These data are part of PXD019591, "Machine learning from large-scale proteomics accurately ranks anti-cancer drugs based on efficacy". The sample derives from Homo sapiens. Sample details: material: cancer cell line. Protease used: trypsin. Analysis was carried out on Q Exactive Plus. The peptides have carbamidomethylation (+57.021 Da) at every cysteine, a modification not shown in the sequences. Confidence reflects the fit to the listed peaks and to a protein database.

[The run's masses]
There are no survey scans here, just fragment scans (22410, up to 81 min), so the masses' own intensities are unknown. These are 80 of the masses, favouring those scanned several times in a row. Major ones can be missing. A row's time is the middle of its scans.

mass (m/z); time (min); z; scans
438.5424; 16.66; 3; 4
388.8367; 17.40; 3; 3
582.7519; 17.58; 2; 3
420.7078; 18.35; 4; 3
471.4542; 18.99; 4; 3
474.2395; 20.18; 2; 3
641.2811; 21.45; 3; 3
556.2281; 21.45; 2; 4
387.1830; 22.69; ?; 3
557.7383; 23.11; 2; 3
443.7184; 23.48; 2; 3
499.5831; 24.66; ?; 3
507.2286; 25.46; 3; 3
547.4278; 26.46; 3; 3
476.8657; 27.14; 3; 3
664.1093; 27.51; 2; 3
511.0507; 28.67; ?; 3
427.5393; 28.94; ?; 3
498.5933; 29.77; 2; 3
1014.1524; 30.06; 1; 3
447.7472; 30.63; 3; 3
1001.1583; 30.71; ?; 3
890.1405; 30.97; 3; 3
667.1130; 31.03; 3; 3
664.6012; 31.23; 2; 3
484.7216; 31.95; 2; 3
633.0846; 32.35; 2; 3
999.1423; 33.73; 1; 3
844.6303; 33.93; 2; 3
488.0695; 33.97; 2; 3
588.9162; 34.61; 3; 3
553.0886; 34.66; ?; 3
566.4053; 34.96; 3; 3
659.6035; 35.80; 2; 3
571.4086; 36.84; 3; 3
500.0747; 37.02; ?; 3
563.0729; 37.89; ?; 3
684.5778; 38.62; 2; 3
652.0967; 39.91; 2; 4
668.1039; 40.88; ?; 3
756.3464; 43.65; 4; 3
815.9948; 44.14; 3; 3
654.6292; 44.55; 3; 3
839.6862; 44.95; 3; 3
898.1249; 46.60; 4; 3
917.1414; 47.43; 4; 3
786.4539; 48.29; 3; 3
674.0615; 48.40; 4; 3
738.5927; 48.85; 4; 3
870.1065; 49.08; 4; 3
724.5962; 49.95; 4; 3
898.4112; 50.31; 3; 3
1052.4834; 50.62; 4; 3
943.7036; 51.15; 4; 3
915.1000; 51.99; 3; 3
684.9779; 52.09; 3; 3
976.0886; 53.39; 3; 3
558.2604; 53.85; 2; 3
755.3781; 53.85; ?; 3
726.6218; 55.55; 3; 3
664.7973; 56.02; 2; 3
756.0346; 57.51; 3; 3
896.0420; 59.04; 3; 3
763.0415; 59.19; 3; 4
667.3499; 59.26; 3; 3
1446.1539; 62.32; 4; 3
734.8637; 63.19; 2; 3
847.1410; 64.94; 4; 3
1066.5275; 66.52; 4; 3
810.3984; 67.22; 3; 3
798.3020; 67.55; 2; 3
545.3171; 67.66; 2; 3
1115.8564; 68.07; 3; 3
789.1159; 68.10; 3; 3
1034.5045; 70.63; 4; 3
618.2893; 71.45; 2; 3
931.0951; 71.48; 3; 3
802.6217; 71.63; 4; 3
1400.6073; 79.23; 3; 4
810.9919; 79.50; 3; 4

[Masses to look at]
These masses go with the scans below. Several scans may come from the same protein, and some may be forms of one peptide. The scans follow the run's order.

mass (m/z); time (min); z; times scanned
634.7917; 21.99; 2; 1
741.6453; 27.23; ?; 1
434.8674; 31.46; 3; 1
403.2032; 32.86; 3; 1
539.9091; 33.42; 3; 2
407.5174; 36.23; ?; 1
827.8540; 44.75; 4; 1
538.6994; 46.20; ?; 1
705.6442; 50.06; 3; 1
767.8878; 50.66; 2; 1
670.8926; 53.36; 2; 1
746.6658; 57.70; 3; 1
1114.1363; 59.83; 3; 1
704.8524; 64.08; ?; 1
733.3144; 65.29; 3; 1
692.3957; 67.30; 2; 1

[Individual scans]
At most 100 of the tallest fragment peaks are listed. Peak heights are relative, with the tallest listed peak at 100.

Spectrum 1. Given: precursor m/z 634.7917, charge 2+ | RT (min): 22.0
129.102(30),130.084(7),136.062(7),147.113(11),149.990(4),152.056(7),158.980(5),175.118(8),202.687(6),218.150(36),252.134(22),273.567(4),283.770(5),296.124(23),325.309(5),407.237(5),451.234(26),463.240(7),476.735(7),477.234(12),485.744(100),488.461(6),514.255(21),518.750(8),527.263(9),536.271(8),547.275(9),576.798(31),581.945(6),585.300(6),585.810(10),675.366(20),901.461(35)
Peaks accounted for:
m/z 147.11: y1 +K
m/z 218.15: y2 +A
m/z 547.28: y5 +AEE
m/z 675.37: y6 +K
m/z 901.46: y8 +PE
m/z 451.23: y8^2+
m/z 129.10: y1-H2O
m/z 130.08: y1-NH3
m/z 485.74: y9-H3PO4^2+
m/z 536.27: y10-H3PO4^2+
m/z 477.23: b9-H3PO4^2+
Likeliest peptide: VTS(ph)PEKAEEAK
Confidence: 0.98
Source protein: cAMP-regulated phosphoprotein 19 (ARPP19, P56211)

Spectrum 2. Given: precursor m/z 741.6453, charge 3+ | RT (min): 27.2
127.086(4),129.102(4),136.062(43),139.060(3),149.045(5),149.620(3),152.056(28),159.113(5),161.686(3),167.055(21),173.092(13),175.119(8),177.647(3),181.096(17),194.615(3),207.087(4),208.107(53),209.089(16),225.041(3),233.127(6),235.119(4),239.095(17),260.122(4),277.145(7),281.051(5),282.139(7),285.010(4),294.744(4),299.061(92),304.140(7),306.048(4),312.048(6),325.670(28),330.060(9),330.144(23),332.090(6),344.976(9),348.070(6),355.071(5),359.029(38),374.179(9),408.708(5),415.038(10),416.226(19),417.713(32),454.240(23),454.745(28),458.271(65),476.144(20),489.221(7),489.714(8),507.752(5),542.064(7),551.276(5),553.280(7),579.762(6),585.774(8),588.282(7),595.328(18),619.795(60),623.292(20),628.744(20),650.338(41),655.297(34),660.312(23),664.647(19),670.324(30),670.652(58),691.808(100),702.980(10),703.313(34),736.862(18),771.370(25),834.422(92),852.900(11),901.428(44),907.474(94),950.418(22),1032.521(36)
Peaks accounted for:
m/z 175.12: y1 +R
m/z 416.23: y4 +GSP
m/z 553.28: y5 +H
m/z 277.15: y5^2+
m/z 650.34: y6 +P
m/z 325.67: y6^2+
m/z 834.42: y8 +PS
m/z 417.71: y8^2+
m/z 1032.52: y10 +PT
m/z 408.71: y8-H2O^2+
m/z 507.75: y10-H2O^2+
m/z 551.28: y11-H3PO4^2+
m/z 619.80: y12-H3PO4^2+
m/z 736.86: y14-H3PO4^2+
m/z 950.42: y17-H3PO4^2+
m/z 208.11: b2-H2O
m/z 209.09: b2-NH3
Likeliest peptide: QPPYS(ph)PHHS(ph)PTPSPHGSPR
Confidence: 0.95
Source protein: Nuclear factor of activated T-cells, cytoplasmic 1 (NFATC1, O95644)

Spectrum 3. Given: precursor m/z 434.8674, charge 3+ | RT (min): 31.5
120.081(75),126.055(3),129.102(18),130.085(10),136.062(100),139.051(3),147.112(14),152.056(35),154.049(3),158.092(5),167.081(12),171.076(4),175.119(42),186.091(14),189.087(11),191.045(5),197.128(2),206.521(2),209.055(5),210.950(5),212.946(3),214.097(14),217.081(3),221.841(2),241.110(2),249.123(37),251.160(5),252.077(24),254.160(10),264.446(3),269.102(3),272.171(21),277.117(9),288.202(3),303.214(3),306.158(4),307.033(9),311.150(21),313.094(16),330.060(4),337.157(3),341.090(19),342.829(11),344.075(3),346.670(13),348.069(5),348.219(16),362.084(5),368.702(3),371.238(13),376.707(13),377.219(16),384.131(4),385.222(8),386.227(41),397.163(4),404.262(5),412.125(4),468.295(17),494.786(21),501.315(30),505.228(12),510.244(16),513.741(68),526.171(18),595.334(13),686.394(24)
Peaks accounted for:
m/z 175.12: y1 +R
m/z 303.21: y2 +K
m/z 404.26: y3 +T
m/z 501.32: y4 +P
m/z 251.16: y4^2+
m/z 686.39: y6 +AN
m/z 513.74: y8^2+ +PY(ph)
m/z 342.83: y8^3+
m/z 277.12: b2 +FE
m/z 158.09: y1-NH3
m/z 505.23: y8-NH3^2+
m/z 249.12: a2
m/z 412.13: internal PY(ph)A
m/z 526.17: internal PY(ph)AN
m/z 120.08: immonium F
Likeliest peptide: FEPY(ph)ANPTKR
Confidence: 0.99
Source protein: Heterogeneous nuclear ribonucleoprotein M (HNRNPM, P52272)

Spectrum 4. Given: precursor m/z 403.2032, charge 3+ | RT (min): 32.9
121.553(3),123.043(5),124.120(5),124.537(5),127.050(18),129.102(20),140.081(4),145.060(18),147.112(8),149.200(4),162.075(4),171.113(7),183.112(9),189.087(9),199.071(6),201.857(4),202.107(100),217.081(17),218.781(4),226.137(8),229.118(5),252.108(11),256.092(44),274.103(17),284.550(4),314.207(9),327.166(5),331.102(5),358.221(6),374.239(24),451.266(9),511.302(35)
Peaks accounted for: no ion series assigned
Likeliest peptide: no peptide assigned

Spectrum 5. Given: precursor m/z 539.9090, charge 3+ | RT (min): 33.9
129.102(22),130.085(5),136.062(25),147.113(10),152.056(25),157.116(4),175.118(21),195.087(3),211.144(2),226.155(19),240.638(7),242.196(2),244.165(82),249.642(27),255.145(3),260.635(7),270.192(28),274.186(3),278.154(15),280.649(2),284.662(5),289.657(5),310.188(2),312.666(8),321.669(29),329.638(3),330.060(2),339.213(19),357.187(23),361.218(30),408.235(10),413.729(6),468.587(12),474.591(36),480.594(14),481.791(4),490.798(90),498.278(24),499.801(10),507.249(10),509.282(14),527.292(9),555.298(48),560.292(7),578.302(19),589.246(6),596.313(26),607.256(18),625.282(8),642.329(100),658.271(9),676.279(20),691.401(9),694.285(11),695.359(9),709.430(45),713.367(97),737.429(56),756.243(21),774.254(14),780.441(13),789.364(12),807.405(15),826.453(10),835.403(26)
Peaks accounted for:
m/z 175.12: y1 +R
m/z 274.19: y2 +V
m/z 361.22: y3 +S
m/z 498.28: y4 +H
m/z 249.64: y4^2+
m/z 555.30: y5 +G
m/z 278.15: y5^2+
m/z 642.33: y6 +S
m/z 321.67: y6^2+
m/z 713.37: y7 +A
m/z 357.19: y7^2+
m/z 826.45: y8 +L
m/z 413.73: y8^2+
m/z 270.19: b2 +RL
m/z 240.64: y4-H2O^2+
m/z 312.67: y6-H2O^2+
m/z 695.36: y7-H2O
m/z 339.21: b3-H3PO4
m/z 527.29: b5-H3PO4
m/z 607.26: b5-H2O
m/z 694.29: b6-H3PO4
m/z 774.25: b6-H2O
m/z 242.20: a2
m/z 507.25: precursor-H3PO4^3+
m/z 195.09: internal GH
Likeliest peptide: RLS(ph)STS(ph)LASGHSVR
Confidence: 0.45
Not ruled out: RLS(ph)S(ph)TSLASGHSVR 0.25; RLSS(ph)TS(ph)LASGHSVR 0.10; RLS(ph)ST(ph)SLASGHSVR 0.10
Localization is not certain.
Source protein: Serine/threonine-protein kinase D2 (PRKD2, Q9BZL6)

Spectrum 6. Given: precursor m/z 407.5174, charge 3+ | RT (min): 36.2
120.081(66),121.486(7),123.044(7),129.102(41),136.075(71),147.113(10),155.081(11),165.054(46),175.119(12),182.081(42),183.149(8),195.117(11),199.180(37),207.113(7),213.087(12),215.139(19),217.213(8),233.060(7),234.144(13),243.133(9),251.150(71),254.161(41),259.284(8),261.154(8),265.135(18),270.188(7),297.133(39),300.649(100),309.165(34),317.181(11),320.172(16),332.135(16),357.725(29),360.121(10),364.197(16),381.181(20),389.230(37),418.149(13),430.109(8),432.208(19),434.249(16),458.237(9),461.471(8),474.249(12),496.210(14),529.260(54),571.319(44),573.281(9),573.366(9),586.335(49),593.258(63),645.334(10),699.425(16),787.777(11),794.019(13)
Peaks accounted for:
m/z 147.11: y1 +K
m/z 234.14: y2 +S
m/z 381.18: y3 +M(ox)
m/z 496.21: y4 +D
m/z 593.26: y5 +P
m/z 297.13: y5^2+
m/z 251.15: b2 +IH
m/z 418.15: b3 +S(ph)
m/z 129.10: y1-H2O
m/z 317.18: y3-CH4SO
m/z 432.21: y4-CH4SO
m/z 529.26: y5-CH4SO
m/z 265.14: y5-CH4SO^2+
m/z 320.17: b3-H3PO4
Likeliest peptide: IHS(ph)PIPDM(ox)SK
Confidence: 0.99
Source protein: Zinc finger CCHC domain-containing protein 8 (ZCCHC8, Q6NZY4)

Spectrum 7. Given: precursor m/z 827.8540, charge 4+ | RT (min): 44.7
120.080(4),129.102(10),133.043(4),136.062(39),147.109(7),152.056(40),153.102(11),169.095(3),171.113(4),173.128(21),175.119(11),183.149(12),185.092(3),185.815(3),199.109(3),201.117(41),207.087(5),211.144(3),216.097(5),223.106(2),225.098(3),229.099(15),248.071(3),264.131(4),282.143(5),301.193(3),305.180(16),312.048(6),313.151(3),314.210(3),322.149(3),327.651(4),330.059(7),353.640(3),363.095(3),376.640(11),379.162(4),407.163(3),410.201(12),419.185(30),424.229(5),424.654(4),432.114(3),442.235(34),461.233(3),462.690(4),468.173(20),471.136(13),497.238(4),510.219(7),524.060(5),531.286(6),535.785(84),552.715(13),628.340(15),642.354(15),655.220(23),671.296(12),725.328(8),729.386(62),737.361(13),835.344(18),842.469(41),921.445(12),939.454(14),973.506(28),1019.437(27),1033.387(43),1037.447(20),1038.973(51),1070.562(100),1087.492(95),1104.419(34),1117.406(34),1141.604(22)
Peaks accounted for:
m/z 305.18: y3 +SAK
m/z 442.24: y4 +H
m/z 642.35: y6 +TV
m/z 729.39: y7 +S
m/z 842.47: y8 +L
m/z 973.51: y9 +M
m/z 1070.56: y10 +P
m/z 535.79: y10^2+
m/z 1141.60: y11 +A
m/z 1038.97: y20^2+
m/z 1087.49: y21^2+ +P
m/z 725.33: y21^3+
m/z 185.09: b2 +SP
m/z 322.15: b3 +H
m/z 129.10: y1-H2O
m/z 424.23: y4-H2O
m/z 471.14: b4-H2O
m/z 655.22: b6-H3PO4
m/z 376.64: b7-H3PO4^2+
m/z 1037.45: b10-H3PO4
m/z 1117.41: b10-H2O
m/z 169.10: internal AP
m/z 171.11: internal TP-CO
m/z 183.15: internal PI-CO
m/z 199.11: internal TP
m/z 207.09: internal HS-H2O
m/z 211.14: internal PI
m/z 216.10: internal SQ
m/z 225.10: internal HS
m/z 229.10: internal PM
m/z 248.07: internal SC
m/z 264.13: internal PPS-H2O
m/z 282.14: internal PPS
m/z 313.15: internal PSQ
m/z 363.10: internal CSD
m/z 410.20: internal PPSQ
m/z 133.04: immonium C(cam)
Likeliest peptide: SPHS(ph)PS(ph)PIATPPSQSSSCSDAPMLSTVHSAK
Confidence: 0.70
Not ruled out: S(ph)PHS(ph)PSPIATPPSQSSSCSDAPMLSTVHSAK 0.15
Localization is not certain.
Source protein: Bcl-2-associated transcription factor 1 (BCLAF1, Q9NYF8)

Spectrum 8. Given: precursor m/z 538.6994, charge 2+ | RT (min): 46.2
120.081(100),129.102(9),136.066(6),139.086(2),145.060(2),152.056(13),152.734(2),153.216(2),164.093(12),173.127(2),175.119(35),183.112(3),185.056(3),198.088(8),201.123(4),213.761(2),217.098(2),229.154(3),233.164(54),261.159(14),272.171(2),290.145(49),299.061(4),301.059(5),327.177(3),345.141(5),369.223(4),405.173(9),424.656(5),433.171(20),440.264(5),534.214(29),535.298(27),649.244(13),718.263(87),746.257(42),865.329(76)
Peaks accounted for:
m/z 175.12: y1 +R
m/z 290.15: y2 +D
m/z 405.17: y3 +D
m/z 534.21: y4 +E
m/z 649.24: y5 +D
m/z 261.16: b2 +LF
m/z 718.26: y6-H3PO4
m/z 865.33: y7-H3PO4
m/z 433.17: y7-H3PO4^2+
m/z 233.16: a2
m/z 120.08: immonium F
Likeliest peptide: LFS(ph)DEDDR
Confidence: 0.99
Source protein: Protein lin-9 homolog (LIN9, Q5TKA1)

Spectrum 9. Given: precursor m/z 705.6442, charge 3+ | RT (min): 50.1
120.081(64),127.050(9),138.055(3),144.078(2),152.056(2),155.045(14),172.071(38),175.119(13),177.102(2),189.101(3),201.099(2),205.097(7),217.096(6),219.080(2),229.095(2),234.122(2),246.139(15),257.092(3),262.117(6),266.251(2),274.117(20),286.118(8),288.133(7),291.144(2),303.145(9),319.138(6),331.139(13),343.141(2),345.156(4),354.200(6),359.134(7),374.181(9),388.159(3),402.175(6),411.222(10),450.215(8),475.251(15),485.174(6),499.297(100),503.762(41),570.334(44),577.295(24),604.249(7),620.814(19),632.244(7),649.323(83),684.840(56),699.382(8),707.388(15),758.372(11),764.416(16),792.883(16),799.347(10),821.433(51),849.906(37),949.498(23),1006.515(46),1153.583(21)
Peaks accounted for:
m/z 175.12: y1 +R
m/z 499.30: y5
m/z 570.33: y6 +A
m/z 707.39: y7 +H
m/z 354.20: y7^2+
m/z 764.42: y8 +G
m/z 821.43: y9 +G
m/z 411.22: y9^2+
m/z 949.50: y11 +GA
m/z 475.25: y11^2+
m/z 1006.52: y12 +G
m/z 503.76: y12^2+
m/z 1153.58: y13 +F
m/z 577.30: y13^2+
m/z 620.81: y14^2+ +S
m/z 649.32: y15^2+ +G
m/z 684.84: y16^2+ +A
m/z 758.37: y17^2+ +F
m/z 172.07: b2 +GN
m/z 319.14: b3 +F
m/z 792.88: y18-H3PO4^2+
m/z 849.91: y20-H3PO4^2+
m/z 155.05: b2-NH3
m/z 359.13: b4-NH3
m/z 144.08: a2
m/z 291.14: a3
m/z 177.10: internal FG-CO
m/z 205.10: internal FG
m/z 234.12: internal NF-CO
m/z 262.12: internal NF
m/z 120.08: immonium F
Likeliest peptide: GNFGGS(ph)FAGSFGGAGGHAPGVAR
Confidence: 0.99
Source protein: Heterogeneous nuclear ribonucleoprotein M (HNRNPM, P52272)

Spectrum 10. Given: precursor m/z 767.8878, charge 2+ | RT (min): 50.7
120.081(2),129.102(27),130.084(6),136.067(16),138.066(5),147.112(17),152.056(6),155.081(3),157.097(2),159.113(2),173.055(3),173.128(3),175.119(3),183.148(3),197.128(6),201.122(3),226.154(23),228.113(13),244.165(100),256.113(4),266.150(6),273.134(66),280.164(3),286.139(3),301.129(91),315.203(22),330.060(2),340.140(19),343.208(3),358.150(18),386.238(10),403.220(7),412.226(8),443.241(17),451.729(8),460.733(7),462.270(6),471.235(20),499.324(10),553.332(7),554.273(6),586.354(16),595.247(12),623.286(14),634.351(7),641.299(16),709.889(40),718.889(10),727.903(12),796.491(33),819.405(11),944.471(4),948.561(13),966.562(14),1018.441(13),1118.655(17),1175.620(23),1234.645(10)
Peaks accounted for:
m/z 147.11: y1 +K
m/z 244.17: y2 +P
m/z 315.20: y3 +A
m/z 386.24: y4 +A
m/z 499.32: y5 +L
m/z 586.35: y6 +S
m/z 796.49: y8 +PI
m/z 1234.65: y12
m/z 301.13: b2 +HY
m/z 358.15: b3 +G
m/z 471.24: b4 +I
m/z 129.10: y1-H2O
m/z 130.08: y1-NH3
m/z 226.15: y2-H2O
m/z 966.56: y10-H3PO4
m/z 340.14: b3-H2O
m/z 554.27: b5-H2O
m/z 641.30: b6-H3PO4
m/z 1018.44: b9-H2O
m/z 273.13: a2
m/z 443.24: a4
m/z 173.13: internal IS-CO
m/z 201.12: internal IS
m/z 553.33: internal PISLAA
Likeliest peptide: HYGITS(ph)PISLAAPK
Confidence: 0.85
Not ruled out: HYGIT(ph)SPISLAAPK 0.10
Localization is not certain.
Source protein: Poly(A) polymerase alpha (PAPOLA, P51003)

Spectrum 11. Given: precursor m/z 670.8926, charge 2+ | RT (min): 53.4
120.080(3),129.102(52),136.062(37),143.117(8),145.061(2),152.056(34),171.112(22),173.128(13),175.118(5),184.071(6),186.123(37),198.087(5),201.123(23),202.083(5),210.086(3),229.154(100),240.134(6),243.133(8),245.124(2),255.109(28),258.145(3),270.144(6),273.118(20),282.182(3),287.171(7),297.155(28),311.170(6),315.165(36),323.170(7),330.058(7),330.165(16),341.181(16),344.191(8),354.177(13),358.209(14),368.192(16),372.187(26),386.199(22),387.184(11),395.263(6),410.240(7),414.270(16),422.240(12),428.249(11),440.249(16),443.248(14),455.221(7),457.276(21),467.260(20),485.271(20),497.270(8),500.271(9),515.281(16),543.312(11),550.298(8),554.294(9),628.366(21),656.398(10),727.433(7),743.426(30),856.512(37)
Peaks accounted for:
m/z 229.15: y2 +PL
m/z 414.27: y4 +GK
m/z 543.31: y5 +E
m/z 656.40: y6 +L
m/z 743.43: y7 +S
m/z 856.51: y8 +I
m/z 171.11: b2 +LG
m/z 315.17: b4 +GS
m/z 386.20: b5 +A
m/z 485.27: b6 +V
m/z 297.16: b4-H2O
m/z 368.19: b5-H2O
m/z 467.26: b6-H2O
m/z 143.12: a2
m/z 287.17: a4
m/z 358.21: a5
m/z 457.28: a6
m/z 184.07: internal GGS-H2O
m/z 202.08: internal GGS
m/z 240.13: internal SAV-H2O
m/z 258.15: internal SAV
m/z 273.12: internal GGSA
m/z 330.17: internal SLE
m/z 387.18: internal SLEG
m/z 428.25: internal LEGK
m/z 443.25: internal ISLE
Likeliest peptide: LGGSAVISLEGKPL
Confidence: 0.99
Source protein: Cofilin-1 (CFL1, P23528)

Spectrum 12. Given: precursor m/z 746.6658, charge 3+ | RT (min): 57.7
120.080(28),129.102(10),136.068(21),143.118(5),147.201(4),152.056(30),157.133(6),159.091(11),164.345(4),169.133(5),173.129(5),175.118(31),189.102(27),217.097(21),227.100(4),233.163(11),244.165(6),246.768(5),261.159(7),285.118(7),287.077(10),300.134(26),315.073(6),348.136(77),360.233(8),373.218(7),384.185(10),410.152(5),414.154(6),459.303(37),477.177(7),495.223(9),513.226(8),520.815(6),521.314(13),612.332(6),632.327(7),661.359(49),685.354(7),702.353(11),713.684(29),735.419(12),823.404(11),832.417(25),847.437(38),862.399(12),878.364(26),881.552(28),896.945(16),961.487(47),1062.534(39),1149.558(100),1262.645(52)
Peaks accounted for:
m/z 175.12: y1 +R
m/z 360.23: y3 +GK
m/z 459.30: y4 +V
m/z 661.36: y6 +SD
m/z 847.44: y7 +W
m/z 961.49: y8 +N
m/z 1062.53: y9 +T
m/z 1149.56: y10 +S
m/z 1262.65: y11 +L
m/z 832.42: y16^2+
m/z 896.95: y17^2+ +E
m/z 315.07: b2 +S(ph)F
m/z 823.40: y16-H2O^2+
m/z 217.10: b2-H3PO4
m/z 348.14: b3-H3PO4
m/z 477.18: b4-H3PO4
m/z 878.36: b9-H3PO4
m/z 287.08: a2
m/z 120.08: immonium F
m/z 159.09: immonium W
Likeliest peptide: S(ph)FMESGGTVLSTNWSDVGKR
Confidence: 0.99
Source protein: Protein SGT1 homolog (SUGT1, Q9Y2Z0)

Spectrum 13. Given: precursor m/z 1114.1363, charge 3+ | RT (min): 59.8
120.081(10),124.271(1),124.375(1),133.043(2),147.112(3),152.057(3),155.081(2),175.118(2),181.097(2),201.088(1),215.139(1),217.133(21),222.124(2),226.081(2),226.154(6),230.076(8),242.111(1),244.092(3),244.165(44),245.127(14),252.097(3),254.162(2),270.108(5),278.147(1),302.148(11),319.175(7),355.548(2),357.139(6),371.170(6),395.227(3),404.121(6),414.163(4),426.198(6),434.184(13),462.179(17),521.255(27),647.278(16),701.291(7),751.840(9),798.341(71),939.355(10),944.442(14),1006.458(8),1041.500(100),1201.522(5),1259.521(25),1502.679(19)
Peaks accounted for:
m/z 147.11: y1 +K
m/z 244.17: y2 +P
m/z 647.28: y5 +CQD
m/z 944.44: y8 +PTV
m/z 1041.50: y9 +P
m/z 521.26: y9^2+
m/z 1201.52: y10 +C
m/z 1502.68: y13 +PFG
m/z 751.84: y13^2+
m/z 201.09: b2 +(ac)-AS
m/z 939.36: b9
m/z 226.15: y2-H2O
m/z 270.11: b3-H2O
m/z 357.14: b4-H2O
m/z 414.16: b5-H2O
m/z 217.13: internal FP-CO
m/z 226.08: internal EN-H2O
m/z 244.09: internal EN
m/z 245.13: internal FP
m/z 254.16: internal PR
m/z 302.15: internal PFG
m/z 395.23: internal PPTV
m/z 404.12: internal CQD
m/z 462.18: internal PFGC
m/z 701.29: internal PTVCQD
m/z 120.08: immonium F
m/z 133.04: immonium C(cam)
Likeliest peptide: (ac)-ASSSGSS(ph)PRPAPDENEFPFGCPPTVCQDPK
Confidence: 0.50
Not ruled out: (ac)-ASS(ph)SGSSPRPAPDENEFPFGCPPTVCQDPK 0.20; (ac)-ASSS(ph)GSSPRPAPDENEFPFGCPPTVCQDPK 0.10; (ac)-ASSSGS(ph)SPRPAPDENEFPFGCPPTVCQDPK 0.10
Localization is not certain.
Source protein: TNF receptor-associated factor 1 (TRAF1, Q13077)

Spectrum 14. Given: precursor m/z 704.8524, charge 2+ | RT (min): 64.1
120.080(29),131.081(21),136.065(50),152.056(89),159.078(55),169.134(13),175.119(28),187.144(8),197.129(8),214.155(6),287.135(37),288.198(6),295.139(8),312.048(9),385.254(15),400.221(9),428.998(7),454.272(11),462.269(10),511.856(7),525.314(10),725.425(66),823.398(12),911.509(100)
Peaks accounted for:
m/z 175.12: y1 +R
m/z 288.20: y2 +L
m/z 385.25: y3 +P
m/z 823.40: y7
m/z 159.08: b2 +SA
m/z 287.14: b3 +Q
m/z 400.22: b4 +I
m/z 454.27: y4-H3PO4
m/z 525.31: y5-H3PO4
m/z 725.43: y7-H3PO4
m/z 911.51: y8-H3PO4
m/z 131.08: a2
Likeliest peptide: SAQIWSLAS(ph)PLR
Confidence: 0.98
Source protein: Zinc finger protein 445 (ZNF445, P59923)

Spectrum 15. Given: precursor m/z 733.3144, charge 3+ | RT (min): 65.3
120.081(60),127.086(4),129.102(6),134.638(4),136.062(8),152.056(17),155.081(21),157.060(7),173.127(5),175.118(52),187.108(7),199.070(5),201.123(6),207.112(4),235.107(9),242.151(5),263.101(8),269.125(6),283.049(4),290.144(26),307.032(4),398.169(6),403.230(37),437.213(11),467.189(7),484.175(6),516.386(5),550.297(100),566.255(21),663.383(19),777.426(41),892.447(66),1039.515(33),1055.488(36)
Peaks accounted for:
m/z 175.12: y1 +R
m/z 290.14: y2 +D
m/z 403.23: y3 +I
m/z 550.30: y4 +F
m/z 663.38: y5 +L
m/z 777.43: y6 +N
m/z 892.45: y7 +D
m/z 1039.52: y8 +F
m/z 187.11: b2 +VS
m/z 207.11: internal SF-CO
m/z 235.11: internal SF
m/z 263.10: internal FD
m/z 120.08: immonium F
Likeliest peptide: VSSQAEDTS(ph)SSFDNLFIDR
Confidence: 0.25
Not ruled out: VSS(ph)QAEDTSSSFDNLFIDR 0.20; VSSQAEDTSS(ph)SFDNLFIDR 0.20; VSSQAEDTSSS(ph)FDNLFIDR 0.15
Localization is not certain.
Source protein: DNA-directed RNA polymerase II subunit GRINL1A (POLR2M, P0CAP2)

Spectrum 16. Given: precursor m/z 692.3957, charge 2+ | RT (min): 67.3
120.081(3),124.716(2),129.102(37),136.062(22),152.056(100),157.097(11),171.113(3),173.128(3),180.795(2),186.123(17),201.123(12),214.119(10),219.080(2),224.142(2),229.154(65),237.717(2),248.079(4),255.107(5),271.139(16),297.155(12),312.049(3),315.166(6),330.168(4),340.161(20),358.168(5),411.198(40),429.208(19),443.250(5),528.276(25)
Relative to scan 11, this peptide measures about 43.01 Da heavier. Shared peaks include scan 11's y2. Shifted by that mass: scan 11's b2 to 214.12, b4 to 358.17, b5 to 429.21, b6 to 528.28.
Peaks accounted for:
m/z 229.15: y2 +PL
m/z 157.10: b1 +(carb)-L
m/z 214.12: b2 +G
m/z 271.14: b3 +G
m/z 358.17: b4 +S
m/z 429.21: b5 +A
m/z 528.28: b6 +V
m/z 340.16: b4-H2O
m/z 411.20: b5-H2O
m/z 129.10: a1
m/z 186.12: a2
m/z 171.11: internal AV
m/z 173.13: internal IS-CO
m/z 201.12: internal IS
m/z 297.16: internal EGK-H2O
m/z 315.17: internal EGK
m/z 330.17: internal SLE
m/z 443.25: internal ISLE
Likeliest peptide: (carb)-LGGSAVISLEGKPL
Confidence: 0.90
Source protein: Cofilin-1 (CFL1, P23528)

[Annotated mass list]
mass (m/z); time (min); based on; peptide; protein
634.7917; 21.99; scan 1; VTS(ph)PEKAEEAK; ARPP19
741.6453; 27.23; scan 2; QPPYS(ph)PHHS(ph)PTPSPHGSPR; NFATC1
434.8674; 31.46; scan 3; FEPY(ph)ANPTKR; HNRNPM
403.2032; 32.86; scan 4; unknown; -
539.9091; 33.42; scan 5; RLS(ph)STS(ph)LASGHSVR (site uncertain); PRKD2
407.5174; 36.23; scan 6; IHS(ph)PIPDM(ox)SK; ZCCHC8
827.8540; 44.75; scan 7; SPHS(ph)PS(ph)PIATPPSQSSSCSDAPMLSTVHSAK (site uncertain); BCLAF1
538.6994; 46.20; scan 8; LFS(ph)DEDDR; LIN9
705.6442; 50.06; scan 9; GNFGGS(ph)FAGSFGGAGGHAPGVAR; HNRNPM
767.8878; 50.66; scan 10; HYGITS(ph)PISLAAPK (site uncertain); PAPOLA
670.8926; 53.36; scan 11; LGGSAVISLEGKPL; CFL1
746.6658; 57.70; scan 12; S(ph)FMESGGTVLSTNWSDVGKR; SUGT1
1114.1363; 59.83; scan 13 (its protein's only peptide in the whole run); (ac)-ASSSGSS(ph)PRPAPDENEFPFGCPPTVCQDPK (site uncertain); TRAF1 (rests on one peptide)
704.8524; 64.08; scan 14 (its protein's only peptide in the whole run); SAQIWSLAS(ph)PLR; ZNF445 (rests on one peptide)
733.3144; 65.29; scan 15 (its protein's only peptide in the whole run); VSSQAEDTS(ph)SSFDNLFIDR (site uncertain); POLR2M (rests on one peptide)
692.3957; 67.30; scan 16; (carb)-LGGSAVISLEGKPL; CFL1

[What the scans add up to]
- Scans 3 and 9: 2 peptides of Heterogeneous nuclear ribonucleoprotein M (HNRNPM, P52272). These scans cover residues 61-70 and 628-650 of its 730 residues.